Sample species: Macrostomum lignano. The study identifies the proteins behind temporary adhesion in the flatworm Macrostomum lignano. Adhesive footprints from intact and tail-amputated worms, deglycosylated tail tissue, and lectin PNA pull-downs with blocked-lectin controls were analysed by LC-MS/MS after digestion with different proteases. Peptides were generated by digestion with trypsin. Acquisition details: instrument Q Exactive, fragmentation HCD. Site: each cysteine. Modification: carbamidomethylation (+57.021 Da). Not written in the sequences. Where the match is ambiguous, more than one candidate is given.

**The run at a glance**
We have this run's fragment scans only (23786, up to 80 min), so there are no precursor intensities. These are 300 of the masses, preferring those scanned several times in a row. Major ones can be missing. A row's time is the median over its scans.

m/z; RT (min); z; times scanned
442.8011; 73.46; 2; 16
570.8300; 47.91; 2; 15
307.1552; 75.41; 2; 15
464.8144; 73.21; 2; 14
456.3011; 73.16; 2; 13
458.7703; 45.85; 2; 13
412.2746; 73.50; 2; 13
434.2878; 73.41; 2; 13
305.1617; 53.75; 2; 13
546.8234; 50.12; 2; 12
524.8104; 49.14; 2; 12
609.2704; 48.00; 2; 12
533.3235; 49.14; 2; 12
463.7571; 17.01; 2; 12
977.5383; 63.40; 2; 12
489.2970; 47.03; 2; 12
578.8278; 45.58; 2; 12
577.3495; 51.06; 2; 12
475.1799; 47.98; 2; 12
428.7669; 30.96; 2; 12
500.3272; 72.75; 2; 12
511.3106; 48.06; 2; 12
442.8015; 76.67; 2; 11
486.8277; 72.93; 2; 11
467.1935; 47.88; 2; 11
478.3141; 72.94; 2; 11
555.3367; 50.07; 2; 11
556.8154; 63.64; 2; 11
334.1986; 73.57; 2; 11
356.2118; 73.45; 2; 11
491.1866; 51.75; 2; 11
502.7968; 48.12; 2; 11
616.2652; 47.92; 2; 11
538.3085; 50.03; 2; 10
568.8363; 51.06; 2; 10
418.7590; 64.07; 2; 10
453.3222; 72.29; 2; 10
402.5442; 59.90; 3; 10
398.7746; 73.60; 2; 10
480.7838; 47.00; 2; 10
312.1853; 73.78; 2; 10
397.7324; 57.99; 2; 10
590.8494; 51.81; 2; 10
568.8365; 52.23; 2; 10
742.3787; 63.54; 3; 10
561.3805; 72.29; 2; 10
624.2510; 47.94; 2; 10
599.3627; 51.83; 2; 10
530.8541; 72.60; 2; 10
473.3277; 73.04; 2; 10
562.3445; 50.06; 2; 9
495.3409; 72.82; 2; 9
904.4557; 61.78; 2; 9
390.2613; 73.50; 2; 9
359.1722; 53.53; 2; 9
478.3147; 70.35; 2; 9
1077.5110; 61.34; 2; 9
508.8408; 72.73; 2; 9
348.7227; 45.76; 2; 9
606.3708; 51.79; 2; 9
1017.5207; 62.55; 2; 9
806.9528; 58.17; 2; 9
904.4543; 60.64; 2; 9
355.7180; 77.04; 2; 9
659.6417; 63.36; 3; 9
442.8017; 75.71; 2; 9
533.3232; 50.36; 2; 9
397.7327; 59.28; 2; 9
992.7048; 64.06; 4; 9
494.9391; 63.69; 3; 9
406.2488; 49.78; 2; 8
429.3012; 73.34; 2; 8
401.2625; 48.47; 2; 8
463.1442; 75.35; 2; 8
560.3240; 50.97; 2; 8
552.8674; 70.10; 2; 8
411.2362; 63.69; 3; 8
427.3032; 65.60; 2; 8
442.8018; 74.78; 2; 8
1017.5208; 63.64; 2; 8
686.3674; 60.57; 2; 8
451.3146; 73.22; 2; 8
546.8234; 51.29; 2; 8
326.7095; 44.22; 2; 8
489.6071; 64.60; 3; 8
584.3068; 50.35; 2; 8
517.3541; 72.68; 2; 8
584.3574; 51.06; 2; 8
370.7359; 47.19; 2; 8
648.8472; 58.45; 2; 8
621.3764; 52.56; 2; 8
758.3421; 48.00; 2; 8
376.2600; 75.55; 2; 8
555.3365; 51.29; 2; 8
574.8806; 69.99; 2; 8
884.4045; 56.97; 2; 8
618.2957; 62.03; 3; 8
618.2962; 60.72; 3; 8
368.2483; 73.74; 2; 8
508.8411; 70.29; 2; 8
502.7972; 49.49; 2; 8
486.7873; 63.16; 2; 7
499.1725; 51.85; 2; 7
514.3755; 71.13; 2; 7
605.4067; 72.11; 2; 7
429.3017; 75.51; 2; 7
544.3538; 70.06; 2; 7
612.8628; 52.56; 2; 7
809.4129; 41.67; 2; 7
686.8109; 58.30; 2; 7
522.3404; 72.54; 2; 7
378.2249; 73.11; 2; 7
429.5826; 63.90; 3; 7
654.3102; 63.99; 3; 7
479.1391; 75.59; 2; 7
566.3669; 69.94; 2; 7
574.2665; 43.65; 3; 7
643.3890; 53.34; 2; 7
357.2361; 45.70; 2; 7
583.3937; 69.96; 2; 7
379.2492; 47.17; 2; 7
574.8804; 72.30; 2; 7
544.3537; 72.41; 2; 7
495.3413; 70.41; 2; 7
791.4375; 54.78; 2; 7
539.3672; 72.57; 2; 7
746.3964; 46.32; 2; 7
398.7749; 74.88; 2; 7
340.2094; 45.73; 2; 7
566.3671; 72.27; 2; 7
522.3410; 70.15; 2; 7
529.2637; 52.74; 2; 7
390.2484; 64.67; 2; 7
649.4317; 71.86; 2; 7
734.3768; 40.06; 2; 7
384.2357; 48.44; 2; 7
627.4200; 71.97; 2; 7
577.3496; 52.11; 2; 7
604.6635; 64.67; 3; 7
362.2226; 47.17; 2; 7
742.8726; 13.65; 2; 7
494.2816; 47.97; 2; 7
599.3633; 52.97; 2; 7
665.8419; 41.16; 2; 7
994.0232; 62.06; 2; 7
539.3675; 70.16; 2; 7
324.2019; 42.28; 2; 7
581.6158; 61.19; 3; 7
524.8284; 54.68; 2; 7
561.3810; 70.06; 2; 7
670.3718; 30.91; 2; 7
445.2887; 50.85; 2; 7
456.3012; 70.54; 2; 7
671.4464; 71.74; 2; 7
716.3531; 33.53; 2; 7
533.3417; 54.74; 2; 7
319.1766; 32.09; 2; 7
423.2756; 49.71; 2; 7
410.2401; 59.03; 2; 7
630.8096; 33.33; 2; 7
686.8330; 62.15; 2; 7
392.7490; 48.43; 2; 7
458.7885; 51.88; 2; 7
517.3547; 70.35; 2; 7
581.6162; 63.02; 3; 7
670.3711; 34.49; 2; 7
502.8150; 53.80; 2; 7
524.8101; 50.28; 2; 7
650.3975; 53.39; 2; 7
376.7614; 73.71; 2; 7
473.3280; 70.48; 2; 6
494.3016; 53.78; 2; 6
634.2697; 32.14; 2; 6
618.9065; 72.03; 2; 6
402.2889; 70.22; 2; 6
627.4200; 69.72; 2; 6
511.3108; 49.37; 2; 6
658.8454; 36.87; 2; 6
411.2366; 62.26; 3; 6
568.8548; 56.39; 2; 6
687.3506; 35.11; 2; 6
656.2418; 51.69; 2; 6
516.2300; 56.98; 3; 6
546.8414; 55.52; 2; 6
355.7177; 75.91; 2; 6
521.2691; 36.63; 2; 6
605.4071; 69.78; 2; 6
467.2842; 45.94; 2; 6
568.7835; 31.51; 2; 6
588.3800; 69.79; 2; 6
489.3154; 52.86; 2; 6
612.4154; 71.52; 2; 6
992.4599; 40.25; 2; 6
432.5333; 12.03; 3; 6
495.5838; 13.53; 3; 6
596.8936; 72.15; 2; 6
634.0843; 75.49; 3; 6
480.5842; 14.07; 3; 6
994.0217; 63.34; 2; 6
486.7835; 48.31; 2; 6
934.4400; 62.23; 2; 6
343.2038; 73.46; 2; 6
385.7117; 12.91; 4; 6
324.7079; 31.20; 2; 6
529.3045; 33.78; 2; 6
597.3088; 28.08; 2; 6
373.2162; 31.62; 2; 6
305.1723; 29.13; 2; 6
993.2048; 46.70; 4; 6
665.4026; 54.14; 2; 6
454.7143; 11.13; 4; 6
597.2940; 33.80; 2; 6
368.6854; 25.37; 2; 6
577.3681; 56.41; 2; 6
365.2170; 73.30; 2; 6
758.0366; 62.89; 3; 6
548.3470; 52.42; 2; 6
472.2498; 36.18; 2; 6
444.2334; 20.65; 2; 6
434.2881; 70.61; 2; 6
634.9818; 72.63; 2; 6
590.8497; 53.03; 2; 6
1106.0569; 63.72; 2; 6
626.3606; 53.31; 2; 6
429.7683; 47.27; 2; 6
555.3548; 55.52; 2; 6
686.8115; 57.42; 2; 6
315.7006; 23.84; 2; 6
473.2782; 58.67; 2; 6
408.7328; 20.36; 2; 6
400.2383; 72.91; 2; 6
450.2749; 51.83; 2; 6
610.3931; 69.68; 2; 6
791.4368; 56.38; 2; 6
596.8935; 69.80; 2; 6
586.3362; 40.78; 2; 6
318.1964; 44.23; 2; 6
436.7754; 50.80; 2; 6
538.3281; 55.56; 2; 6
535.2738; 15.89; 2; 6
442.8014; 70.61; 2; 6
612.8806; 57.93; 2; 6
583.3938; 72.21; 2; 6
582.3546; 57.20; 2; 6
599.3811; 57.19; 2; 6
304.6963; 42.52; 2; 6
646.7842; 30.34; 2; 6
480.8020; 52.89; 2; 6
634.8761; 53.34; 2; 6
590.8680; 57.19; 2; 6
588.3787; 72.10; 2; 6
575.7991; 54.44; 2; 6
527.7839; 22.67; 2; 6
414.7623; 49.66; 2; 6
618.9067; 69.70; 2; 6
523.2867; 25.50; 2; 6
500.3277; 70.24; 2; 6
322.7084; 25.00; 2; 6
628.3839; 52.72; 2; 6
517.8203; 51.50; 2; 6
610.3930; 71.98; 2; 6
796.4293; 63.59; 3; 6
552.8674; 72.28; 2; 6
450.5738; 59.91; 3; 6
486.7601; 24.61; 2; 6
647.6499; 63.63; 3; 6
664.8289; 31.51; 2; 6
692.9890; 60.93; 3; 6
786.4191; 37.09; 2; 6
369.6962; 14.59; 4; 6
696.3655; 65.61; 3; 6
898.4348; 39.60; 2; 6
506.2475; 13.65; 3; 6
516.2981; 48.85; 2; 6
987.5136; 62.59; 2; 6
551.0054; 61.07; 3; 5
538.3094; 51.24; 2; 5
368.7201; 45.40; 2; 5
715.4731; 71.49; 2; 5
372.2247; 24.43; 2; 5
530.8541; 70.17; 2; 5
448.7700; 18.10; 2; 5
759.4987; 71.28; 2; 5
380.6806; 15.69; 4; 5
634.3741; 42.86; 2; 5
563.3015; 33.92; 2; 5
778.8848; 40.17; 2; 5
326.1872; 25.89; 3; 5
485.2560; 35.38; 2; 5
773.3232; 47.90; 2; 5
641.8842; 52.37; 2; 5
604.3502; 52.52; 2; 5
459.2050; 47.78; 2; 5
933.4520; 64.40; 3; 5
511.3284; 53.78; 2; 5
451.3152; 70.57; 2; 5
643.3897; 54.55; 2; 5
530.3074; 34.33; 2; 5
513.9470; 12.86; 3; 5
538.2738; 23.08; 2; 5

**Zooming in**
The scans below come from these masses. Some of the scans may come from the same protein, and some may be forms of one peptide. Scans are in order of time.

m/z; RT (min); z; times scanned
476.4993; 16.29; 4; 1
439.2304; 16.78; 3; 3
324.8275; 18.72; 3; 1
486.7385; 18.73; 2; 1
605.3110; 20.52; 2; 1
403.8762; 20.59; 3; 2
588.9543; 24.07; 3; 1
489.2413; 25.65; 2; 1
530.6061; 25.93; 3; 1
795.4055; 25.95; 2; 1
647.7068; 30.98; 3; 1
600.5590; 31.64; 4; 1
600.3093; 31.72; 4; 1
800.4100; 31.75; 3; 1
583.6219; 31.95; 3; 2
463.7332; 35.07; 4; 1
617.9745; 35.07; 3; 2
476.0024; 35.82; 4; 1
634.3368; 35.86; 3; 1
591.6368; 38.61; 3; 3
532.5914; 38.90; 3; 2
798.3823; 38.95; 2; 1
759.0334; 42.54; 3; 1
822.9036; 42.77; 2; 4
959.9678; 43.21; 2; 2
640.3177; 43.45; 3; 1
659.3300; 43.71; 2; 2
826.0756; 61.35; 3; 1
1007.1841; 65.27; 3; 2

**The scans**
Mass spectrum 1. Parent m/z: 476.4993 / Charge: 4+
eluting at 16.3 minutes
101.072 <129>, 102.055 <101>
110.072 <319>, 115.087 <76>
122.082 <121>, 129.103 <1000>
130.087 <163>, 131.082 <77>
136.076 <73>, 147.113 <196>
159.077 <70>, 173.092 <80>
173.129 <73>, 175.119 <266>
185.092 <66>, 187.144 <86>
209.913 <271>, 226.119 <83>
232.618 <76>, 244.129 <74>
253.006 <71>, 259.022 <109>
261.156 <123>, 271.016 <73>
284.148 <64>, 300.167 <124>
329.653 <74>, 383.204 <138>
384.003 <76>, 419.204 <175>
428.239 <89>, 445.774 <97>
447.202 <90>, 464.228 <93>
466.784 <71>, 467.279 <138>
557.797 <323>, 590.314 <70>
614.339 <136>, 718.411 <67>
Putative peptide: KGGGM[Oxidation]QTISATHKESLNK
Posterior probability: 99%
Ion assignments: 101.072 = imm. Q; 102.055 = imm. E; 110.072 = imm. H; 129.103 = y1-H2O+; 130.087 = y1-NH3+; 131.082 = y2++; 147.113 = y1+; 226.119 = b3-NH3+; 244.129 = y2-NH3+; 261.156 = y2+; 300.167 = b4+; 329.653 = b7-H2O++; 383.204 = b5-CH4SO+; 428.239 = y7++; 447.202 = b5+; 557.797 = y10++; 590.314 = y5+; 614.339 = y11++; 718.411 = y6+

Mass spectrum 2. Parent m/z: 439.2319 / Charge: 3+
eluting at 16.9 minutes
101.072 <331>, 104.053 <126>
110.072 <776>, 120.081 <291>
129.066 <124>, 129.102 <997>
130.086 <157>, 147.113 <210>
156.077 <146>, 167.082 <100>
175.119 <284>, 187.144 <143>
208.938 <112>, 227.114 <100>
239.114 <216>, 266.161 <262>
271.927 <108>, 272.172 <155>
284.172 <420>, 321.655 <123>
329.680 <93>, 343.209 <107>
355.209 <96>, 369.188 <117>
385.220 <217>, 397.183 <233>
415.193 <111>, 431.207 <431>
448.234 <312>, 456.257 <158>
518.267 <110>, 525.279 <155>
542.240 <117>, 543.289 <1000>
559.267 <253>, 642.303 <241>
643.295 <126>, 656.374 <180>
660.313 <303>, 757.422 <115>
Putative peptide: KGGGMQTISATHK
Posterior probability: 99%
Ion assignments: 101.072 = imm. Q; 104.053 = imm. M; 110.072 = imm. H; 129.102 = y1-H2O+; 130.086 = y1-NH3+; 147.113 = y1+; 239.114 = int TH; 266.161 = y2-H2O+; 284.172 = y2+; 321.655 = b7-H2O++; 385.220 = y3+; 397.183 = int SATH; 431.207 = b5+; 456.257 = y4+; 525.279 = y5-H2O+; 542.240 = b6-NH3+; 543.289 = y5+; 559.267 = b6+; 642.303 = b7-H2O+; 656.374 = y6+; 660.313 = b7+; 757.422 = y7+

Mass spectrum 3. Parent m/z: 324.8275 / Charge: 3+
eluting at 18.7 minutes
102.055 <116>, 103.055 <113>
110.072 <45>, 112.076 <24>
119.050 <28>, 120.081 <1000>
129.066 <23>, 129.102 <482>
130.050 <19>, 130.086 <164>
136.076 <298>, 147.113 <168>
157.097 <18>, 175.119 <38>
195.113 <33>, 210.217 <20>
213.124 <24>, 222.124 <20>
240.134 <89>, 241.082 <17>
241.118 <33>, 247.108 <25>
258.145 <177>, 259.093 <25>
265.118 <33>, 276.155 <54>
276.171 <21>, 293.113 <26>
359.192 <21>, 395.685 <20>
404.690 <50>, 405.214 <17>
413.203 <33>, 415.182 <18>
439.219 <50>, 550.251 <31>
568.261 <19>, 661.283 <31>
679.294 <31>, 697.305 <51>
Putative peptide: FKEEYEK
Posterior probability: 99%
Ion assignments: 102.055 = imm. E; 120.081 = imm. F; 129.102 = y1-H2O+; 130.086 = y1-NH3+; 136.076 = imm. Y; 147.113 = y1+; 241.082 = int EE-H2O; 258.145 = y2-H2O+; 259.093 = int EE; 265.118 = int EY-CO; 276.155 = y2+; 276.171 = b2+; 293.113 = int EY; 404.690 = y6-NH3++; 405.214 = b3+; 413.203 = y6++; 439.219 = y3+; 550.251 = y4-H2O+; 568.261 = y4+; 679.294 = y5-H2O+; 697.305 = y5+

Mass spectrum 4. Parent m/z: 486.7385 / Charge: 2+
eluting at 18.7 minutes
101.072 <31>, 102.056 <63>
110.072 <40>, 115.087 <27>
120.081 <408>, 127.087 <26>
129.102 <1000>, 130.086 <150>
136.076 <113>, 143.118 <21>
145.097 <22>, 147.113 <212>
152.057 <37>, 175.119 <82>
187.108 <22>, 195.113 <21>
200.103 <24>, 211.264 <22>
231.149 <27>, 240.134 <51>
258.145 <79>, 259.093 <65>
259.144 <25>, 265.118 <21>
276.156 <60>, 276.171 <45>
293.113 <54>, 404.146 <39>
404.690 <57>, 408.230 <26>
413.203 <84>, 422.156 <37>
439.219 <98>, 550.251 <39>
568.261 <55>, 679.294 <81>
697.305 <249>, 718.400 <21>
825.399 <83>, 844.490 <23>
Same neutral mass as scan 3, at another charge and at about the same time. The peaks in common include that scan's b2+, y1+, y2+, y3+, y4+, y5+ and y6++.
Putative peptide: FKEEYEK
Posterior probability: 99%
Ion assignments: 102.056 = imm. E; 120.081 = imm. F; 129.102 = y1-H2O+; 130.086 = y1-NH3+; 136.076 = imm. Y; 147.113 = y1+; 258.145 = y2-H2O+; 259.093 = int EE; 259.144 = b2-NH3+; 265.118 = int EY-CO; 276.156 = y2+; 276.171 = b2+; 293.113 = int EY; 404.146 = int EEY-H2O; 404.690 = y6-NH3++; 413.203 = y6++; 422.156 = int EEY; 439.219 = y3+; 550.251 = y4-H2O+; 568.261 = y4+; 679.294 = y5-H2O+; 697.305 = y5+; 825.399 = y6+

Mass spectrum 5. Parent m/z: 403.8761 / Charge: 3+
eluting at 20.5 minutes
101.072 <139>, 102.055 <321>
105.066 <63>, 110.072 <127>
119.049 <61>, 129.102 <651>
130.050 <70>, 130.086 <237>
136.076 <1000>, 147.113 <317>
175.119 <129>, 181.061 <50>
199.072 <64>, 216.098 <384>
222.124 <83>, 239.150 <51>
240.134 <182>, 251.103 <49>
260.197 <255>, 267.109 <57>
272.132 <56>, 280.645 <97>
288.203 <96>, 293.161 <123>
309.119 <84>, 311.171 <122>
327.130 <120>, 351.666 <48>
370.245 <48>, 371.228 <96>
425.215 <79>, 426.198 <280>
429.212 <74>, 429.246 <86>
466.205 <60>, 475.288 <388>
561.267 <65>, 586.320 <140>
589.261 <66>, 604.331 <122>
Putative peptide: QKADYESQIK
Posterior probability: 90%
Ion assignments: 101.072 = a1+; 102.055 = imm. E; 129.102 = y1-H2O+; 130.086 = y1-NH3+; 136.076 = imm. Y; 147.113 = y1+; 216.098 = int SQ; 239.150 = b2-H2O+; 240.134 = b2-NH3+; 260.197 = y2+; 311.171 = b3-NH3+; 370.245 = y3-H2O+; 371.228 = y3-NH3+; 425.215 = b4-H2O+; 426.198 = b4-NH3+; 475.288 = y4+; 586.320 = y5-H2O+; 589.261 = b5-NH3+; 604.331 = y5+

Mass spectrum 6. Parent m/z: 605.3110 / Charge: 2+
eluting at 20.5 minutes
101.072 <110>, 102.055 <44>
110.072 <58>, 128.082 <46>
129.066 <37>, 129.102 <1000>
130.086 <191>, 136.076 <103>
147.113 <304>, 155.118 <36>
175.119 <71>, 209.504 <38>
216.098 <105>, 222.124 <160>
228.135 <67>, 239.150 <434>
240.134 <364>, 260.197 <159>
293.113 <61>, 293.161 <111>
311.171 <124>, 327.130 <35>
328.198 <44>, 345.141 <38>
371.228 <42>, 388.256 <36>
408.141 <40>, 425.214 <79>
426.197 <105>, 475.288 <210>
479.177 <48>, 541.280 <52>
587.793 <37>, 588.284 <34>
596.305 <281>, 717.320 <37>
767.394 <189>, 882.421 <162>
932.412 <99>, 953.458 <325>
The same neutral mass as scan 5, at another charge and at about the same time. Recurring here: that scan's y1+, y2+ and y4+.
Putative peptide: QKADYESQIK
Posterior probability: 99%
Ion assignments: 101.072 = a1+; 102.055 = imm. E; 129.102 = y1-H2O+; 130.086 = y1-NH3+; 136.076 = imm. Y; 147.113 = y1+; 216.098 = int SQ; 239.150 = b2-H2O+; 240.134 = b2-NH3+; 260.197 = y2+; 293.113 = int YE; 311.171 = b3-NH3+; 327.130 = int ESQ-H2O; 328.198 = b3+; 345.141 = int ESQ; 371.228 = y3-NH3+; 388.256 = y3+; 408.141 = int DYE; 425.214 = b4-H2O+; 426.197 = b4-NH3+; 475.288 = y4+; 479.177 = int ADYE; 541.280 = y9++; 596.305 = parent-H2O++; 717.320 = b6-H2O+; 767.394 = y6+; 882.421 = y7+; 932.412 = b8-H2O+; 953.458 = y8+

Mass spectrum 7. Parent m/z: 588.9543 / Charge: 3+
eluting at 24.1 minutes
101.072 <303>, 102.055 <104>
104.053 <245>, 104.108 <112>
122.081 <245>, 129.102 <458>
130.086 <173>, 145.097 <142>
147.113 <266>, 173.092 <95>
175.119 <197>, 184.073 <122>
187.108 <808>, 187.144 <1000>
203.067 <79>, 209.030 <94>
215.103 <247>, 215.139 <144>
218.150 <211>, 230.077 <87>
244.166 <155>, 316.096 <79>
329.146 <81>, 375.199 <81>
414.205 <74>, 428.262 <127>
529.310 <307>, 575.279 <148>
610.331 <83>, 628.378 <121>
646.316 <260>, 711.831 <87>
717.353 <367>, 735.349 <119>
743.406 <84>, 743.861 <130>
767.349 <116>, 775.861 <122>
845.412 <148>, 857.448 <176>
Putative peptide: TLQEEM[Oxidation]ARQDESLAK
Posterior probability: 45%
Also possible: TLQEEM[Oxidation]ARQDESIAK (45%)
Ion assignments under the best match: 101.072 = imm. Q; 102.055 = imm. E; 104.053 = imm. M; 129.102 = y1-H2O+; 130.086 = y1-NH3+; 147.113 = y1+; 187.144 = a2+; 215.139 = b2+; 218.150 = y2+; 711.831 = y12++; 743.861 = y13-CH4SO++; 767.349 = y13-NH3++; 775.861 = y13++

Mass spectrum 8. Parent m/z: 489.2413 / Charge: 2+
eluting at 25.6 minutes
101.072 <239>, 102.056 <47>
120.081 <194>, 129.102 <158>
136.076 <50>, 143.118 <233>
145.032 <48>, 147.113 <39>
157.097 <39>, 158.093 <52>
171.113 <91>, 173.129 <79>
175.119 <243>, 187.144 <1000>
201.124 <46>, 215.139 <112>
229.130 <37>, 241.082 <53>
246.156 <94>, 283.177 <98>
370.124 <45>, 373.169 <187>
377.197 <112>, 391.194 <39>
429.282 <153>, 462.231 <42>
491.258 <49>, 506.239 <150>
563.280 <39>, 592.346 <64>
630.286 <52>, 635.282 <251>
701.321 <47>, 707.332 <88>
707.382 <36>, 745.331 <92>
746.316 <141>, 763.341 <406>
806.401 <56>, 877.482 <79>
Putative peptide: TLQEEMAR
Posterior probability: 99%
Ion assignments: 101.072 = imm. Q; 102.056 = imm. E; 158.093 = y1-NH3+; 175.119 = y1+; 187.144 = a2+; 215.139 = b2+; 229.130 = y2-NH3+; 246.156 = y2+; 373.169 = y6-H2O++; 377.197 = y3+; 506.239 = y4+; 635.282 = y5+; 745.331 = y6-H2O+; 746.316 = y6-NH3+; 763.341 = y6+

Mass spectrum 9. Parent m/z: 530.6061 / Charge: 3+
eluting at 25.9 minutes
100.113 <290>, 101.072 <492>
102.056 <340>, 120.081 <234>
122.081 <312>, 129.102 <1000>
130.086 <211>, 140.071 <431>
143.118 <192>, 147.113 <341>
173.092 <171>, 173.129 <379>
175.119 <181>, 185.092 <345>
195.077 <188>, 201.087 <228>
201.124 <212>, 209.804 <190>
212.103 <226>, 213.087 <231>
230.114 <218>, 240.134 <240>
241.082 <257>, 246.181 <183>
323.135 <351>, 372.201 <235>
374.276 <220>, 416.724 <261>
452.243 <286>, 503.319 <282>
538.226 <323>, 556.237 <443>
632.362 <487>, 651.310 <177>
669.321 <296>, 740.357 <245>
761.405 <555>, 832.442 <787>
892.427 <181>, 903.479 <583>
Putative peptide: QTQESLAAEEEKVK
Posterior probability: 99%
Ion assignments: 101.072 = a1+; 102.056 = imm. E; 129.102 = y1-H2O+; 130.086 = y1-NH3+; 147.113 = y1+; 173.092 = int AE-CO; 173.129 = int SL-CO; 201.087 = int AE; 201.124 = int SL; 212.103 = b2-H2O+; 213.087 = b2-NH3+; 230.114 = b2+; 246.181 = y2+; 372.201 = y6-H2O++; 374.276 = y3+; 416.724 = y7++; 452.243 = y8++; 503.319 = y4+; 556.237 = b5-H2O+; 632.362 = y5+; 669.321 = b6-H2O+; 740.357 = b7-H2O+; 761.405 = y6+; 832.442 = y7+; 903.479 = y8+

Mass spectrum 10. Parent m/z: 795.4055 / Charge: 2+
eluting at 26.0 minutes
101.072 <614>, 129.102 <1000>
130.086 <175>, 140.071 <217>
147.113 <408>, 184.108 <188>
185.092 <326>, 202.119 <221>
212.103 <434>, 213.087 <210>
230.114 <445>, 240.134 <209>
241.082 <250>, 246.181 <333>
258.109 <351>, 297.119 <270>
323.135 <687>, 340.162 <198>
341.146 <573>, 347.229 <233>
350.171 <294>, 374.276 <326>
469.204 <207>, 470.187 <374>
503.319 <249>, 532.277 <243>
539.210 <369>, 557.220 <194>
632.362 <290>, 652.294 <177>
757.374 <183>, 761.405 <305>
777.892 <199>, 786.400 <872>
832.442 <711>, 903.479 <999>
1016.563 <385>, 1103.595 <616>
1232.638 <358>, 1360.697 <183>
Same neutral mass as scan 9, at another charge and at about the same time. Shared peaks include scan 9's y1+, y2+, y3+, y4+, y5+, y6+, y7+ and y8+.
Putative peptide: QTQESLAAEEEKVK
Posterior probability: 99%
Ion assignments: 101.072 = a1+; 129.102 = y1-H2O+; 130.086 = y1-NH3+; 147.113 = y1+; 202.119 = a2+; 212.103 = b2-H2O+; 213.087 = b2-NH3+; 230.114 = b2+; 246.181 = y2+; 258.109 = int QE; 340.162 = b3-H2O+; 341.146 = b3-NH3+; 374.276 = y3+; 469.204 = b4-H2O+; 470.187 = b4-NH3+; 503.319 = y4+; 557.220 = b5-NH3+; 632.362 = y5+; 761.405 = y6+; 786.400 = parent-H2O++; 832.442 = y7+; 903.479 = y8+; 1016.563 = y9+; 1103.595 = y10+; 1232.638 = y11+; 1360.697 = y12+

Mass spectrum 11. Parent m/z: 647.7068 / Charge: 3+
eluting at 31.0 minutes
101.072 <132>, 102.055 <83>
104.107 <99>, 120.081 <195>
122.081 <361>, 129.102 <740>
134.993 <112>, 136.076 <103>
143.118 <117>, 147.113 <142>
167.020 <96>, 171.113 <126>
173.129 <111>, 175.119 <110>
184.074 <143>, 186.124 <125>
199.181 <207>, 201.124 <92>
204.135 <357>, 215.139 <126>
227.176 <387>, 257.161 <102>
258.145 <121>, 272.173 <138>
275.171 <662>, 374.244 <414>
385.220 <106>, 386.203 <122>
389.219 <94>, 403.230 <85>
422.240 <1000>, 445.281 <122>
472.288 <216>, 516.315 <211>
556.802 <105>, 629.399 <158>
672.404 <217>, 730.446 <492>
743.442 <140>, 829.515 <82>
Putative peptide: LKKELEEQNVTLLQQK
Posterior probability: 99%
Ion assignments: 101.072 = imm. Q; 102.055 = imm. E; 129.102 = y1-H2O+; 147.113 = y1+; 257.161 = y2-H2O+; 258.145 = y2-NH3+; 275.171 = y2+; 385.220 = y3-H2O+; 386.203 = y3-NH3+; 403.230 = y3+; 516.315 = y4+; 556.802 = b9++; 629.399 = y5+; 730.446 = y6+; 829.515 = y7+

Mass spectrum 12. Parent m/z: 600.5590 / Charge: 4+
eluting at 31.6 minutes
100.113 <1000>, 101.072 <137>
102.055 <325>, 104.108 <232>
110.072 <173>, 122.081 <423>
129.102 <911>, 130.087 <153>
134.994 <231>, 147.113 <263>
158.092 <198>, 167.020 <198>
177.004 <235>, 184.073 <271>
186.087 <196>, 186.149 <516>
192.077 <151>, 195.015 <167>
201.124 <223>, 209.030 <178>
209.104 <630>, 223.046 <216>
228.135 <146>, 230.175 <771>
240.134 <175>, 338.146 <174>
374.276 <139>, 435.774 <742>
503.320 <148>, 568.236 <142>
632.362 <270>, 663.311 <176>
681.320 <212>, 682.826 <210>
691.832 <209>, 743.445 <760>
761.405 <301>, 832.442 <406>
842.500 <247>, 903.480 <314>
Putative peptide: AHEETIKQTQESLAAEEEKVK isolated at M+1
Posterior probability: 99%
Ion assignments: 101.072 = imm. Q; 102.055 = imm. E; 110.072 = imm. H; 129.102 = y1-H2O+; 130.087 = y1-NH3+; 147.113 = y1+; 209.104 = b2+; 338.146 = b3+; 374.276 = y3+; 503.320 = y4+; 568.236 = b5+; 632.362 = y5+; 663.311 = b6-H2O+; 681.320 = b6+; 682.826 = b12-H2O++; 691.832 = b12++; 761.405 = y6+; 832.442 = y7+; 903.480 = y8+

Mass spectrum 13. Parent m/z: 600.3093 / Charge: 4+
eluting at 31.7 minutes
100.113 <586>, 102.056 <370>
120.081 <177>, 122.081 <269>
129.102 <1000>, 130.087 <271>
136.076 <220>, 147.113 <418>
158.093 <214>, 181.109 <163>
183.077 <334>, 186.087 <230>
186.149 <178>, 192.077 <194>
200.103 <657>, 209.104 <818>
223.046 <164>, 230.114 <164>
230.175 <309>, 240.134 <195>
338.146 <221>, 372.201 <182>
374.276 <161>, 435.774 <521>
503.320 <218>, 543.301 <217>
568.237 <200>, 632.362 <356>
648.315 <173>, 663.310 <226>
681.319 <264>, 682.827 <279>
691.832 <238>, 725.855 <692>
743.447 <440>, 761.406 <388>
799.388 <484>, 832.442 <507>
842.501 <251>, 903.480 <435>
Against scan 9, this peptide measures about 808.41 Da heavier. Recurring here: that scan's y1+, y3+, y4+, y5+, y6+, y7+ and y8+.
Putative peptide: AHEETIKQTQESLAAEEEKVK
Posterior probability: 99%
Ion assignments: 102.056 = imm. E; 129.102 = y1-H2O+; 130.087 = y1-NH3+; 147.113 = y1+; 181.109 = a2+; 209.104 = b2+; 230.114 = int QT; 338.146 = b3+; 372.201 = y6-H2O++; 374.276 = y3+; 503.320 = y4+; 543.301 = y10-H2O++; 568.237 = b5+; 632.362 = y5+; 648.315 = b11++; 663.310 = b6-H2O+; 681.319 = b6+; 682.827 = b12-H2O++; 691.832 = b12++; 761.406 = y6+; 832.442 = y7+; 903.480 = y8+

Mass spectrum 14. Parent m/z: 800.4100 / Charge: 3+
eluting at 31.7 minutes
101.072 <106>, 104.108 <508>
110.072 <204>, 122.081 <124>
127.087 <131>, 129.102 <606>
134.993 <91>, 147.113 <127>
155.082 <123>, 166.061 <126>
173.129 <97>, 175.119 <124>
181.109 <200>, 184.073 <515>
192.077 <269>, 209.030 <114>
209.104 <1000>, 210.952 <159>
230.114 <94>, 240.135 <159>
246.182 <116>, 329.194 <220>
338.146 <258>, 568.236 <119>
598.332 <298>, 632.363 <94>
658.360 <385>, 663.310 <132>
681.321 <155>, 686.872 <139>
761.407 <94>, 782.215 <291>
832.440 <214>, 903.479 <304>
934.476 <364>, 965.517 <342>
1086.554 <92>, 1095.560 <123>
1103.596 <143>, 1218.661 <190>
Putative peptide: AHEETIKQTQESLAAEEEKVK isolated at M+1
Posterior probability: 99%
Ion assignments: 101.072 = imm. Q; 110.072 = imm. H; 129.102 = y1-H2O+; 147.113 = y1+; 181.109 = a2+; 209.104 = b2+; 246.182 = y2+; 338.146 = b3+; 568.236 = b5+; 632.363 = y5+; 663.310 = b6-H2O+; 681.321 = b6+; 761.407 = y6+; 832.440 = y7+; 903.479 = y8+; 1095.560 = y19++; 1103.596 = y10+

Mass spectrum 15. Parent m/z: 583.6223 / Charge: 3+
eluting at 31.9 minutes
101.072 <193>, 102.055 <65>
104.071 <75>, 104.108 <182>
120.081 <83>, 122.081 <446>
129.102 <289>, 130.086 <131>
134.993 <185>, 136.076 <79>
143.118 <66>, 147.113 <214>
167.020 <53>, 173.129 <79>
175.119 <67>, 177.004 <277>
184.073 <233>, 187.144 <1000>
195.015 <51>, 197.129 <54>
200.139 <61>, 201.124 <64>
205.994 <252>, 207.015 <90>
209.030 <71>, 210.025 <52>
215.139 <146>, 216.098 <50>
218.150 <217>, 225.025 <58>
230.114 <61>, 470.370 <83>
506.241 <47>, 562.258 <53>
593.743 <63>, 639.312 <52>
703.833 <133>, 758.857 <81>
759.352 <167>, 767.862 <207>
Putative peptide: TLQEEMARQDESLAK
Posterior probability: 45%
Also possible: TLQEEMARQDESIAK (45%)
Ion assignments under the best match: 101.072 = imm. Q; 102.055 = imm. E; 129.102 = y1-H2O+; 130.086 = y1-NH3+; 147.113 = y1+; 187.144 = a2+; 197.129 = b2-H2O+; 200.139 = y2-H2O+; 201.124 = y2-NH3+; 215.139 = b2+; 218.150 = y2+; 639.312 = y11++; 703.833 = y12++; 758.857 = y13-H2O++; 759.352 = y13-NH3++; 767.862 = y13++

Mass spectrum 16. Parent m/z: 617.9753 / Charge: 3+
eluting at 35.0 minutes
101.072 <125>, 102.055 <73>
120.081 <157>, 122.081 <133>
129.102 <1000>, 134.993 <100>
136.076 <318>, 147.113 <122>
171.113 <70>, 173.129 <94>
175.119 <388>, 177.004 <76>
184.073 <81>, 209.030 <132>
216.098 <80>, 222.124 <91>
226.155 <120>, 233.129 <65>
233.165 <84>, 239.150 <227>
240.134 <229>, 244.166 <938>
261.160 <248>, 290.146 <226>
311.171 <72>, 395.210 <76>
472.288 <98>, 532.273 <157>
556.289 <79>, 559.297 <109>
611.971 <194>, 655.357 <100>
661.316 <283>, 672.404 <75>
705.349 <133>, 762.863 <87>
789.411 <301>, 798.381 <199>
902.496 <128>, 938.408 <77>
Putative peptide: QKADYESQIKELEDR
Posterior probability: 99%
Ion assignments: 101.072 = a1+; 102.055 = imm. E; 120.081 = b2-H2O++; 136.076 = imm. Y; 175.119 = y1+; 216.098 = int SQ; 239.150 = b2-H2O+; 240.134 = b2-NH3+; 290.146 = y2+; 311.171 = b3-NH3+; 395.210 = y6++; 532.273 = y4+; 559.297 = y9++; 611.971 = parent-H2O+++; 661.316 = y5+; 705.349 = y11++; 762.863 = y12++; 789.411 = y6+; 798.381 = y13++; 902.496 = y7+

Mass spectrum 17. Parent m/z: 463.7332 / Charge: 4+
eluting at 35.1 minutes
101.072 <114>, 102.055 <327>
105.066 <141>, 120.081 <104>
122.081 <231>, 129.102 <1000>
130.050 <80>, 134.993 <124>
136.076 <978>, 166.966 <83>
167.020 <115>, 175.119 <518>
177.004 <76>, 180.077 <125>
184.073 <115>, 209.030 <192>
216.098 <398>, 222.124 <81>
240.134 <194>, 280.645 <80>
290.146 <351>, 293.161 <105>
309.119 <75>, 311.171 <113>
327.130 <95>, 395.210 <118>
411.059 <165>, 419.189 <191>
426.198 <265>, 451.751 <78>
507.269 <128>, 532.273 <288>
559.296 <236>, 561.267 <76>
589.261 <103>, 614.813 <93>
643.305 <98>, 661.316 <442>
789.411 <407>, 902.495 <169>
Same neutral mass as scan 16, at another charge and at about the same time. Shared peaks include that scan's y1+, y2+, y4+, y5+, y6+, y6++, y7+ and y9++.
Putative peptide: QKADYESQIKELEDR
Posterior probability: 99%
Ion assignments: 101.072 = a1+; 102.055 = imm. E; 120.081 = b2-H2O++; 136.076 = imm. Y; 175.119 = y1+; 216.098 = int SQ; 240.134 = b2-NH3+; 290.146 = y2+; 311.171 = b3-NH3+; 395.210 = y6++; 419.189 = y3+; 426.198 = b4-NH3+; 451.751 = y7++; 507.269 = y8-NH3++; 532.273 = y4+; 559.296 = y9++; 589.261 = b5-NH3+; 614.813 = y10-H2O++; 643.305 = y5-H2O+; 661.316 = y5+; 789.411 = y6+; 902.495 = y7+

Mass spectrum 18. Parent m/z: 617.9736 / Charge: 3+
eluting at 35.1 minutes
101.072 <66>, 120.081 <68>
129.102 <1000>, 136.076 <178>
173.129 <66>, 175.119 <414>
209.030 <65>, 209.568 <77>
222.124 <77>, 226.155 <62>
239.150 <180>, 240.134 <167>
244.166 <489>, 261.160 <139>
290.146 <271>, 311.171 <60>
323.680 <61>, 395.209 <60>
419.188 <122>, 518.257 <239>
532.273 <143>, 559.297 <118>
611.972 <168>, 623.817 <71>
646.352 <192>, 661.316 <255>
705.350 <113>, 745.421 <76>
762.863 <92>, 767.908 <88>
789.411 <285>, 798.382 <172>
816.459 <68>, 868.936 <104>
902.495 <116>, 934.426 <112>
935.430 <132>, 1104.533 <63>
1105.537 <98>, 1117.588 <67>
The same neutral mass as scan 17, in a different charge state and at about the same time. Recurring here: scan 17's y2+, y3+, y4+, y5+, y6+, y6++, y7+ and y9++.
Putative peptide: QKADYESQIKELEDR
Posterior probability: 99%
Ion assignments: 101.072 = a1+; 120.081 = b2-H2O++; 136.076 = imm. Y; 175.119 = y1+; 239.150 = b2-H2O+; 240.134 = b2-NH3+; 290.146 = y2+; 311.171 = b3-NH3+; 395.209 = y6++; 419.188 = y3+; 532.273 = y4+; 559.297 = y9++; 611.972 = parent-H2O+++; 623.817 = y10++; 661.316 = y5+; 705.350 = y11++; 762.863 = y12++; 789.411 = y6+; 798.382 = y13++; 902.495 = y7+; 1117.588 = y9+
Likely also present: LSDFRADEVAVKVEDR/3 at m/z 616.99, with 518.257 = y4+; 646.352 = y5+; 745.421 = y6+; 816.459 = y7+; 934.426 = b8+; 1104.533 = b10+

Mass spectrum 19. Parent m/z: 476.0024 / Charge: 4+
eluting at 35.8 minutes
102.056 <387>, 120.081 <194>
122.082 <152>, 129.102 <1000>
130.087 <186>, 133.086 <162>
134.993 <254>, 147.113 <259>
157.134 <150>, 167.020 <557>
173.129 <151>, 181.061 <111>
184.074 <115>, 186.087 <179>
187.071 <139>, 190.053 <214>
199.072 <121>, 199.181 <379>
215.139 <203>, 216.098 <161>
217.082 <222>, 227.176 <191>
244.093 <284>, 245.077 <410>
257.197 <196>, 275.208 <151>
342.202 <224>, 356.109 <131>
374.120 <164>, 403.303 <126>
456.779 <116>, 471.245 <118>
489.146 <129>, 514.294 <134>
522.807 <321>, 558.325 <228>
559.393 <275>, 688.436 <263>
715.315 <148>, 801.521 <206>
Putative peptide: LLDEEDAANELEGVKKK
Posterior probability: 99%
Ion assignments: 102.056 = imm. E; 129.102 = y1-H2O+; 130.087 = y1-NH3+; 147.113 = y1+; 199.181 = a2+; 227.176 = b2+; 257.197 = y2-H2O+; 275.208 = y2+; 342.202 = b3+; 356.109 = int DEE-H2O; 374.120 = int DEE; 403.303 = y3+; 456.779 = y8-H2O++; 471.245 = b4+; 489.146 = int DEED; 514.294 = y9-NH3++; 522.807 = y9++; 558.325 = y10++; 559.393 = y5+; 688.436 = y6+; 715.315 = b6+; 801.521 = y7+

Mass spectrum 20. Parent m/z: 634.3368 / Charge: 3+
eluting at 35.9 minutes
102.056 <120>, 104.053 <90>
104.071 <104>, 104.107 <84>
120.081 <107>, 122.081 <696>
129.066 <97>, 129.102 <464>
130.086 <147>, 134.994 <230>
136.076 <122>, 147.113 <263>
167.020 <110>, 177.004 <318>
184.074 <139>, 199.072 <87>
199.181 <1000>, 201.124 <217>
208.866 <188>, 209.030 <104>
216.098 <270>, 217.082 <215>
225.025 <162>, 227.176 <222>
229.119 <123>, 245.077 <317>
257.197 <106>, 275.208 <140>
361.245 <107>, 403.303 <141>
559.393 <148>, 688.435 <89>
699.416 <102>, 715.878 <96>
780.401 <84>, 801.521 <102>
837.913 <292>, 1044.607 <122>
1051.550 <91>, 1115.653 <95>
Same neutral mass as scan 19, at another charge and at about the same time. The peaks in common include that scan's b2+, y1+, y2+, y3+, y5+, y6+ and y7+.
Putative peptide: LLDEEDAANELEGVKKK
Posterior probability: 99%
Ion assignments: 102.056 = imm. E; 129.102 = y1-H2O+; 130.086 = y1-NH3+; 147.113 = y1+; 199.181 = a2+; 227.176 = b2+; 257.197 = y2-H2O+; 275.208 = y2+; 403.303 = y3+; 559.393 = y5+; 688.435 = y6+; 715.878 = y13++; 780.401 = y14++; 801.521 = y7+; 837.913 = y15++; 1044.607 = y9+; 1115.653 = y10+

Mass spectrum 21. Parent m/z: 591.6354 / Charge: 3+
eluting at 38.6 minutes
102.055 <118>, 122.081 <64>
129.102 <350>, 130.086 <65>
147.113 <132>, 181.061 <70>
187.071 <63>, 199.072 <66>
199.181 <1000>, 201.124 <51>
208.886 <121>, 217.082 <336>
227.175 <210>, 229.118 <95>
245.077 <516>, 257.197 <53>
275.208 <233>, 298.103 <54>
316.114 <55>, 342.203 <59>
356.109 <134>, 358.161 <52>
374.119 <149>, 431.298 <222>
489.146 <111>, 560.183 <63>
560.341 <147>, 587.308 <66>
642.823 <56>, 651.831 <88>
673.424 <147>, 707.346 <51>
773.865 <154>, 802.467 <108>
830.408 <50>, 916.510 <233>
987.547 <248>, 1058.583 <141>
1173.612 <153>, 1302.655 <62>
Compared with scan 19, this peptide measures about 128.10 Da lighter. The peaks in common include scan 19's b2+, b3+, y1+ and y2+. Shifted by that mass: that scan's y5+ to 431.298 (y4+ here), y6+ to 560.341 (y5+ here), y7+ to 673.424 (y6+ here).
Putative peptide: LLDEEDAANELEGVKK
Posterior probability: 99%
Ion assignments: 102.055 = imm. E; 129.102 = y1-H2O+; 130.086 = y1-NH3+; 147.113 = y1+; 187.071 = int DA; 199.181 = a2+; 201.124 = int LD-CO; 217.082 = int DE-CO; 227.175 = b2+; 229.118 = int LD; 245.077 = int DE; 257.197 = y2-H2O+; 275.208 = y2+; 298.103 = int EDA-H2O; 316.114 = int EDA; 342.203 = b3+; 356.109 = int DEE-H2O; 358.161 = int LDE; 374.119 = int DEE; 431.298 = y4+; 489.146 = int DEED; 560.341 = y5+; 587.308 = y11++; 642.823 = y12-H2O++; 651.831 = y12++; 673.424 = y6+; 707.346 = y13-H2O++; 773.865 = y14++; 802.467 = y7+; 830.408 = y15++; 916.510 = y8+; 987.547 = y9+; 1058.583 = y10+; 1173.612 = y11+; 1302.655 = y12+

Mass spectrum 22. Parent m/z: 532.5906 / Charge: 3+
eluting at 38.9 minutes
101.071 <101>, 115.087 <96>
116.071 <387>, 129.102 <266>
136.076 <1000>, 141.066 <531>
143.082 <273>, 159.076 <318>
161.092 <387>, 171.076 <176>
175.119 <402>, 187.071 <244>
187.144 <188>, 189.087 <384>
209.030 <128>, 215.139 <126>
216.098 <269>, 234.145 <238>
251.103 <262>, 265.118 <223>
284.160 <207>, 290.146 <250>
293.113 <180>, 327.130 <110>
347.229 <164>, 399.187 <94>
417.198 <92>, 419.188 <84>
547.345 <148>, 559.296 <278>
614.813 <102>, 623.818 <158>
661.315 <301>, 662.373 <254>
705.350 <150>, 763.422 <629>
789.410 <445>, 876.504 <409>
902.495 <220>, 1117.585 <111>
Relative to scan 18, this peptide measures about 256.15 Da lighter. Recurring here: that scan's y3+, y5+, y6+, y7+, y9+, y9++, y10++ and y11++.
Putative peptide: ADYESQIKELEDR
Posterior probability: 99%
Ion assignments: 101.071 = imm. Q; 136.076 = imm. Y; 159.076 = a2+; 175.119 = y1+; 187.071 = b2+; 290.146 = y2+; 419.188 = y3+; 559.296 = y9++; 614.813 = y10-H2O++; 623.818 = y10++; 661.315 = y5+; 705.350 = y11++; 789.410 = y6+; 902.495 = y7+; 1117.585 = y9+
Likely also present: STLTDSLLSK/2 at m/z 532.80, with 189.087 = b2+; 234.145 = y2+; 347.229 = y3+; 547.345 = y5+; 662.373 = y6+; 763.422 = y7+; 876.504 = y8+

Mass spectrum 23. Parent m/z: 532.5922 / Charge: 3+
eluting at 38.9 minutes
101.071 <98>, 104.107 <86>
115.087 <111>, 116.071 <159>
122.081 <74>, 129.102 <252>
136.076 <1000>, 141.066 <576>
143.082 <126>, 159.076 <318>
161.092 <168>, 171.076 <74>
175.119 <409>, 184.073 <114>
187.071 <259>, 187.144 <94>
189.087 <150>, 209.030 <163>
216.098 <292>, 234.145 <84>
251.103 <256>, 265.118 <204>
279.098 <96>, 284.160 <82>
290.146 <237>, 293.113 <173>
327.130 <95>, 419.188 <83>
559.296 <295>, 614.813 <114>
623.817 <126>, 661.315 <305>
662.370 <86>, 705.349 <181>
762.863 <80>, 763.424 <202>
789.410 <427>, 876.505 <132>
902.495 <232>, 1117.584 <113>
Same precursor as scan 22 and at about the same time. Shared peaks include that scan's y3+, y5+, y6+, y7+, y9+, y9++, y10++ and y11++.
Putative peptide: ADYESQIKELEDR
Posterior probability: 99%
Ion assignments: 101.071 = imm. Q; 136.076 = imm. Y; 159.076 = a2+; 175.119 = y1+; 187.071 = b2+; 216.098 = int SQ; 251.103 = int DY-CO; 265.118 = int YE-CO; 279.098 = int DY; 290.146 = y2+; 293.113 = int YE; 419.188 = y3+; 559.296 = y9++; 614.813 = y10-H2O++; 623.817 = y10++; 661.315 = y5+; 705.349 = y11++; 762.863 = y12++; 789.410 = y6+; 902.495 = y7+; 1117.584 = y9+

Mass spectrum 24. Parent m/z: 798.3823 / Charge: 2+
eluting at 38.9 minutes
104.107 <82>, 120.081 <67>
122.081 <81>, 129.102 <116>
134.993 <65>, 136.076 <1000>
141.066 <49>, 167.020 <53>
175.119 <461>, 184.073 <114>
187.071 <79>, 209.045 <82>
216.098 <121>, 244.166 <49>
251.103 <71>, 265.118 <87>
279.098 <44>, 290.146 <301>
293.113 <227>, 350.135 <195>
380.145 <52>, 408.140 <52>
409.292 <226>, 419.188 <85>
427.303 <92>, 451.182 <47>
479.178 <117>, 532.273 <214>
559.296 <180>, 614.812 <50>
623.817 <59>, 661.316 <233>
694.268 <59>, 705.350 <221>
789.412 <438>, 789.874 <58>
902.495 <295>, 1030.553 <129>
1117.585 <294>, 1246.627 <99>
Same neutral mass as scan 22, in a different charge state and at about the same time. Recurring here: scan 22's y3+, y5+, y6+, y7+, y9+, y9++, y10++ and y11++.
Putative peptide: ADYESQIKELEDR
Posterior probability: 99%
Ion assignments: 136.076 = imm. Y; 175.119 = y1+; 187.071 = b2+; 216.098 = int SQ; 251.103 = int DY-CO; 265.118 = int YE-CO; 279.098 = int DY; 290.146 = y2+; 293.113 = int YE; 350.135 = b3+; 380.145 = int YES; 408.140 = int DYE; 419.188 = y3+; 451.182 = a4+; 479.178 = b4+; 532.273 = y4+; 559.296 = y9++; 614.812 = y10-H2O++; 623.817 = y10++; 661.316 = y5+; 694.268 = b6+; 705.350 = y11++; 789.412 = y6+; 789.874 = parent-NH3++; 902.495 = y7+; 1030.553 = y8+; 1117.585 = y9+; 1246.627 = y10+

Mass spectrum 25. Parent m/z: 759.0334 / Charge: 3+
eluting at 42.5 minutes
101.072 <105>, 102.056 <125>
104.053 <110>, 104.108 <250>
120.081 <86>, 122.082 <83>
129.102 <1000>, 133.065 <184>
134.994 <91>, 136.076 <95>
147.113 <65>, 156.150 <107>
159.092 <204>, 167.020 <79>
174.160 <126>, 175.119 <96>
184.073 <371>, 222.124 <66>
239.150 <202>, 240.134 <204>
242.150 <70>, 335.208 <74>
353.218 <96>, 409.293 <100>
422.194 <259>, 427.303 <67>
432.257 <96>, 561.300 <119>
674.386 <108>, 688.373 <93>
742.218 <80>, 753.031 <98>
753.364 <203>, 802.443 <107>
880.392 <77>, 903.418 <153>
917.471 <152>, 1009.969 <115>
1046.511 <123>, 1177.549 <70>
Putative peptide: QKLEQNLDEMEDQLEREK
Posterior probability: 99%
Ion assignments: 101.072 = a1+; 102.056 = imm. E; 104.053 = imm. M; 129.102 = y1-H2O+; 147.113 = y1+; 239.150 = b2-H2O+; 240.134 = b2-NH3+; 353.218 = b3-NH3+; 432.257 = y3+; 561.300 = y4+; 674.386 = y5+; 753.031 = parent-H2O+++; 753.364 = parent-NH3+++; 802.443 = y6+; 880.392 = y14-NH3++; 917.471 = y7+; 1009.969 = y16++; 1046.511 = y8+; 1177.549 = y9+

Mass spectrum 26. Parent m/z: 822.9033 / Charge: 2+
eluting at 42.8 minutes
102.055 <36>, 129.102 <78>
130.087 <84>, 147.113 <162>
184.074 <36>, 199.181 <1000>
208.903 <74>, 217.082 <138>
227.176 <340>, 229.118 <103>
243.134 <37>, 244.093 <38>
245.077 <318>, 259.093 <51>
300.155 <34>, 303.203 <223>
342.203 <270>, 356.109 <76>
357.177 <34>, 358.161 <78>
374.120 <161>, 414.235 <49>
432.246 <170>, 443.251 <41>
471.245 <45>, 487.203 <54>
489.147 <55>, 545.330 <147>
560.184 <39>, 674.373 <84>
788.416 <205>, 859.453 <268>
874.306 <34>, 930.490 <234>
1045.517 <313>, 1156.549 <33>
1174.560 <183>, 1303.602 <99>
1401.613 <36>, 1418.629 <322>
Relative to scan 21, the neutral mass is about 128.09 Da lighter. Shared peaks include scan 21's b2+, b3+ and y1+. Moved by the same mass: scan 21's y4+ to 303.203 (y3+ here), y5+ to 432.246 (y4+ here), y6+ to 545.330 (y5+ here), y7+ to 674.373 (y6+ here), y8+ to 788.416 (y7+ here).
Putative peptide: LLDEEDAANELEGVK
Posterior probability: 99%
Ion assignments: 102.055 = imm. E; 129.102 = y1-H2O+; 130.087 = y1-NH3+; 147.113 = y1+; 199.181 = a2+; 217.082 = int DE-CO; 227.176 = b2+; 229.118 = int LD; 243.134 = int EL; 244.093 = int NE; 245.077 = int DE; 259.093 = int EE; 300.155 = int LEG; 303.203 = y3+; 342.203 = b3+; 356.109 = int DEE-H2O; 357.177 = int NEL; 358.161 = int LDE; 374.120 = int DEE; 414.235 = y4-H2O+; 432.246 = y4+; 443.251 = a4+; 471.245 = b4+; 487.203 = int LDEE; 489.147 = int DEED; 545.330 = y5+; 674.373 = y6+; 788.416 = y7+; 859.453 = y8+; 930.490 = y9+; 1045.517 = y10+; 1156.549 = y11-H2O+; 1174.560 = y11+; 1303.602 = y12+; 1401.613 = y13-NH3+; 1418.629 = y13+

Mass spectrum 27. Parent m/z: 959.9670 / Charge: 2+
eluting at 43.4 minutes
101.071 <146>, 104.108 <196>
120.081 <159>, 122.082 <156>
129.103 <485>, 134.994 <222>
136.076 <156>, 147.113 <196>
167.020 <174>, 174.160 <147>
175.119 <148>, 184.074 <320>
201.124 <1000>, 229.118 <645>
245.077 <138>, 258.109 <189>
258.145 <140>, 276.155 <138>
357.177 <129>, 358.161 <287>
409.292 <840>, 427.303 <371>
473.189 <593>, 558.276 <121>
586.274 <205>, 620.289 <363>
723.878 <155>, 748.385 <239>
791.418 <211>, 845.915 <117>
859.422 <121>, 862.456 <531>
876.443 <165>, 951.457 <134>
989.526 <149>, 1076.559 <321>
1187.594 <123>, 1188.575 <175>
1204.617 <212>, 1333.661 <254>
Putative peptide: DIEDLEQSLQKSEQEK
Posterior probability: 99%
Ion assignments: 101.071 = imm. Q; 129.103 = y1-H2O+; 147.113 = y1+; 201.124 = a2+; 229.118 = b2+; 245.077 = int ED; 258.109 = int EQ; 258.145 = y2-H2O+; 276.155 = y2+; 358.161 = b3+; 473.189 = b4+; 558.276 = a5+; 586.274 = b5+; 620.289 = y5+; 723.878 = y12++; 748.385 = y6+; 845.915 = y14++; 859.422 = y7-NH3+; 876.443 = y7+; 951.457 = parent-NH3++; 989.526 = y8+; 1076.559 = y9+; 1187.594 = y10-NH3+; 1204.617 = y10+; 1333.661 = y11+

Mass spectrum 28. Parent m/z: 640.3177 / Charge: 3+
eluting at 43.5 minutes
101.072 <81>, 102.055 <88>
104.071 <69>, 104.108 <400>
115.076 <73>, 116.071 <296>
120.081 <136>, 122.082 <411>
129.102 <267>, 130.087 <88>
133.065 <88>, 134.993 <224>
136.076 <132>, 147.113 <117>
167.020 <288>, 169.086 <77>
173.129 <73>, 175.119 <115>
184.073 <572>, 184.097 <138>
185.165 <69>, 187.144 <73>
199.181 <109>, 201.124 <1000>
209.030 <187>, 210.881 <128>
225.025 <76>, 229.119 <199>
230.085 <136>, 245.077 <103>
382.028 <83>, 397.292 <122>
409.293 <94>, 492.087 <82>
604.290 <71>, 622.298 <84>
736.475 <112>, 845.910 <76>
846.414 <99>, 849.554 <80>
Same neutral mass as scan 27, at another charge and at about the same time. Recurring here: that scan's b2+, y1+ and y14++.
Putative peptide: DIEDLEQSLQKSEQEK
Posterior probability: 60%
Ion assignments: 101.072 = imm. Q; 102.055 = imm. E; 129.102 = y1-H2O+; 130.087 = y1-NH3+; 147.113 = y1+; 201.124 = a2+; 229.119 = b2+; 845.910 = y14++; 846.414 = y14++ M+1

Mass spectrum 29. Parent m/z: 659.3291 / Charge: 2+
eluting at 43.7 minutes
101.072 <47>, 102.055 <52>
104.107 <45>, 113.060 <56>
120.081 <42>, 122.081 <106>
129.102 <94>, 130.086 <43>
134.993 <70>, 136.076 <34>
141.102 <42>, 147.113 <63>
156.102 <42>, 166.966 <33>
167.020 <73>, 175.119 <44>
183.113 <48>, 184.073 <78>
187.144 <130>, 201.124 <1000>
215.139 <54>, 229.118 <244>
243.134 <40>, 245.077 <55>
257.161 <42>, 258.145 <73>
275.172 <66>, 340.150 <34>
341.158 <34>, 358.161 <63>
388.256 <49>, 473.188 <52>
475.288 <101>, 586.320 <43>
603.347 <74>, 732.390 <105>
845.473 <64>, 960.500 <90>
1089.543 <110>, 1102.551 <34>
Against scan 27, the neutral mass is about 601.28 Da lighter. Recurring here: that scan's b2+, b3+, b4+ and y1+. Moved by the same mass: that scan's y7+ to 275.172 (y2+ here), y8+ to 388.256 (y3+ here), y9+ to 475.288 (y4+ here), y10+ to 603.347 (y5+ here), y11+ to 732.390 (y6+ here).
Putative peptide: DIEDLEQSLQK
Posterior probability: 99%
Ion assignments: 101.072 = imm. Q; 102.055 = imm. E; 129.102 = y1-H2O+; 130.086 = y1-NH3+; 147.113 = y1+; 201.124 = a2+; 215.139 = int IE-CO; 229.118 = b2+; 243.134 = int IE; 245.077 = int ED; 257.161 = y2-H2O+; 258.145 = y2-NH3+; 275.172 = y2+; 340.150 = b3-H2O+; 358.161 = b3+; 388.256 = y3+; 473.188 = b4+; 475.288 = y4+; 586.320 = y5-NH3+; 603.347 = y5+; 732.390 = y6+; 845.473 = y7+; 960.500 = y8+; 1089.543 = y9+

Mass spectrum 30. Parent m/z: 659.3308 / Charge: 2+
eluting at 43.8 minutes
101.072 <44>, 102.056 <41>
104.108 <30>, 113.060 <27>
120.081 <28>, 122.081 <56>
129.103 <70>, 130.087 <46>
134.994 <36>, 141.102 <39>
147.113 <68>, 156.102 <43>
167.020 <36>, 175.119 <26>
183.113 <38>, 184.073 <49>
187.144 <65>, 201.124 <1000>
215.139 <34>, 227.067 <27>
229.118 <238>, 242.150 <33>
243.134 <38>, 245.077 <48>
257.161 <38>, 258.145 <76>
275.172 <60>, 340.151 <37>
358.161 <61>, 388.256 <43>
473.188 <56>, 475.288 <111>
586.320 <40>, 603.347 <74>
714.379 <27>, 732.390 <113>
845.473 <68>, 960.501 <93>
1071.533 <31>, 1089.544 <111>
The same precursor as scan 29 and at about the same time. Shared peaks include scan 29's y2+, y3+, y4+, y5+, y6+, y7+, y8+ and y9+.
Putative peptide: DIEDLEQSLQK
Posterior probability: 99%
Ion assignments: 101.072 = imm. Q; 102.056 = imm. E; 129.103 = y1-H2O+; 130.087 = y1-NH3+; 147.113 = y1+; 201.124 = a2+; 215.139 = int IE-CO; 227.067 = int ED-H2O; 229.118 = b2+; 242.150 = int LQ; 243.134 = int IE; 245.077 = int ED; 257.161 = y2-H2O+; 258.145 = y2-NH3+; 275.172 = y2+; 340.151 = b3-H2O+; 358.161 = b3+; 388.256 = y3+; 473.188 = b4+; 475.288 = y4+; 586.320 = y5-NH3+; 603.347 = y5+; 714.379 = y6-H2O+; 732.390 = y6+; 845.473 = y7+; 960.501 = y8+; 1071.533 = y9-H2O+; 1089.544 = y9+

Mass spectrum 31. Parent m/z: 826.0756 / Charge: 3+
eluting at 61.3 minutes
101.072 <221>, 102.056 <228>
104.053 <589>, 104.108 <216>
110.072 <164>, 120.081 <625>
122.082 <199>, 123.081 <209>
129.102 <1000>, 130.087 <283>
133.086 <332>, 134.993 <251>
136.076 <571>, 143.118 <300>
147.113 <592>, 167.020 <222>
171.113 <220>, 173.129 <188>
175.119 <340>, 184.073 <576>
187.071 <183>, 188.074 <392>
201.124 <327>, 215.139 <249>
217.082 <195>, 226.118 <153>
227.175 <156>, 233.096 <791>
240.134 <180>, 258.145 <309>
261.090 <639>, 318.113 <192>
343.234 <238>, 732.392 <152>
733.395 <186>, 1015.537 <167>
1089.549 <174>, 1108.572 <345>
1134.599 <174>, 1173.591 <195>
Relative to scan 30, this peptide measures about 1158.56 Da heavier. Shared peaks include scan 30's y1+, y6+ and y9+.
Putative peptide: MEGEVDELKKDIEDLEQSLQK
Posterior probability: 90%
Ion assignments: 101.072 = imm. Q; 102.056 = imm. E; 104.053 = imm. M; 129.102 = y1-H2O+; 130.087 = y1-NH3+; 147.113 = y1+; 233.096 = a2+; 258.145 = y2-NH3+; 261.090 = b2+; 318.113 = b3+; 732.392 = y6+; 1015.537 = y17++; 1089.549 = y9+; 1108.572 = y19++

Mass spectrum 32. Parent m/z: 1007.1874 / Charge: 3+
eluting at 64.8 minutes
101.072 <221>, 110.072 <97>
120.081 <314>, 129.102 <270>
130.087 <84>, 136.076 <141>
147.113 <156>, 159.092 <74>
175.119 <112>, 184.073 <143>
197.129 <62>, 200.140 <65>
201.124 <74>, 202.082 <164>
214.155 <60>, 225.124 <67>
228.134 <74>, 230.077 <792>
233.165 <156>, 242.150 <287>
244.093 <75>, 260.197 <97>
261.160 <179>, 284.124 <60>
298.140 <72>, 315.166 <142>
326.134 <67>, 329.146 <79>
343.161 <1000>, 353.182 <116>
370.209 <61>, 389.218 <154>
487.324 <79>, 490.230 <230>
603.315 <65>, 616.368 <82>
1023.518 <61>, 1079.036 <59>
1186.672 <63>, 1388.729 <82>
Putative peptide: NDIFLQLQAEQDTLSDAEEKIENLIK isolated at M+2
Posterior probability: 90%
Ion assignments: 101.072 = imm. Q; 120.081 = imm. F; 129.102 = y1-H2O+; 130.087 = y1-NH3+; 147.113 = y1+; 200.140 = int NL-CO; 201.124 = int LS; 202.082 = a2+; 214.155 = int LQ-CO; 228.134 = int NL; 230.077 = b2+; 233.165 = int IF-CO; 242.150 = int LQ; 244.093 = int QD; 260.197 = y2+; 261.160 = int IF; 315.166 = a3+; 326.134 = b3-NH3+; 329.146 = int QAE; 343.161 = b3+; 370.209 = int QLQ; 389.218 = int FLQ; 487.324 = y4+; 490.230 = b4+; 603.315 = b5+; 616.368 = y5+; 1023.518 = y18++; 1079.036 = y19-NH3++; 1186.672 = y10+; 1388.729 = y12+

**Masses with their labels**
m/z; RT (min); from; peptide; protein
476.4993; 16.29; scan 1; KGGGM[Oxidation]QTISATHKESLNK; Paramyosin (A0A1I8JI03)
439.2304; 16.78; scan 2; KGGGMQTISATHK; Paramyosin (A0A1I8JI03)
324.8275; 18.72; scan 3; FKEEYEK; Paramyosin (A0A1I8JI03)
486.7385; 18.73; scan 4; FKEEYEK; Paramyosin (A0A1I8JI03)
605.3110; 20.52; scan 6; QKADYESQIK; Paramyosin (A0A1I8JI03)
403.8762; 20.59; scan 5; QKADYESQIK; Paramyosin (A0A1I8JI03)
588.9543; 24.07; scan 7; TLQEEM[Oxidation]ARQDESLAK (I or L uncertain); Paramyosin (A0A1I8JI03)
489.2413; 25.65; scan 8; TLQEEMAR; Paramyosin (A0A1I8JI03)
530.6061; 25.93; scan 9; QTQESLAAEEEKVK; Paramyosin (A0A1I8JI03)
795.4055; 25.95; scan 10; QTQESLAAEEEKVK; Paramyosin (A0A1I8JI03)
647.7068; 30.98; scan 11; LKKELEEQNVTLLQQK; Paramyosin (A0A1I8JI03)
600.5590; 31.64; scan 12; AHEETIKQTQESLAAEEEKVK isolated at M+1; Paramyosin (A0A1I8JI03)
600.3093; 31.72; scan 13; AHEETIKQTQESLAAEEEKVK; Paramyosin (A0A1I8JI03)
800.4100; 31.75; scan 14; AHEETIKQTQESLAAEEEKVK isolated at M+1; Paramyosin (A0A1I8JI03)
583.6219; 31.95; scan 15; TLQEEMARQDESLAK (I or L uncertain); Paramyosin (A0A1I8JI03)
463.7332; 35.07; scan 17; QKADYESQIKELEDR; Paramyosin (A0A1I8JI03)
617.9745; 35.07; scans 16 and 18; QKADYESQIKELEDR; Paramyosin (A0A1I8JI03)
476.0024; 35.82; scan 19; LLDEEDAANELEGVKKK; Paramyosin (A0A1I8JI03)
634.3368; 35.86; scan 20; LLDEEDAANELEGVKKK; Paramyosin (A0A1I8JI03)
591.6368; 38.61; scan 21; LLDEEDAANELEGVKK; Paramyosin (A0A1I8JI03)
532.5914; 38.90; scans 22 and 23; ADYESQIKELEDR; Paramyosin (A0A1I8JI03)
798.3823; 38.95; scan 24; ADYESQIKELEDR; Paramyosin (A0A1I8JI03)
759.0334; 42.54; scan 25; QKLEQNLDEMEDQLEREK; Paramyosin (A0A1I8JI03)
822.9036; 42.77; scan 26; LLDEEDAANELEGVK; Paramyosin (A0A1I8JI03)
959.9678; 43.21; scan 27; DIEDLEQSLQKSEQEK; Paramyosin (A0A1I8JI03)
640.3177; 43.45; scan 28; DIEDLEQSLQKSEQEK (uncertain); Paramyosin (A0A1I8JI03), if the peptide is right
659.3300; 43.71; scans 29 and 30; DIEDLEQSLQK; Paramyosin (A0A1I8JI03)
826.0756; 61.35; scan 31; MEGEVDELKKDIEDLEQSLQK; Paramyosin (A0A1I8JI03)
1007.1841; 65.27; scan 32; NDIFLQLQAEQDTLSDAEEKIENLIK isolated at M+2; Paramyosin (A0A1I8JI03)

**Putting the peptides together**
- Scans 1, 2, 3, 4, 5, 6, 7, 8, 9, 10, 11, 12, 13, 14, 15, 16, 17, 18, 19, 20, 21, 22, 23, 24, 25, 26, 27, 29, 30, 31 and 32: 19 peptides of Paramyosin (A0A1I8JI03). These scans cover residues 667-684, 885-891, 895-994, 1003-1017, 1024-1044 and 1051-1068 of its 1988 residues. Scan 28 may belong here too.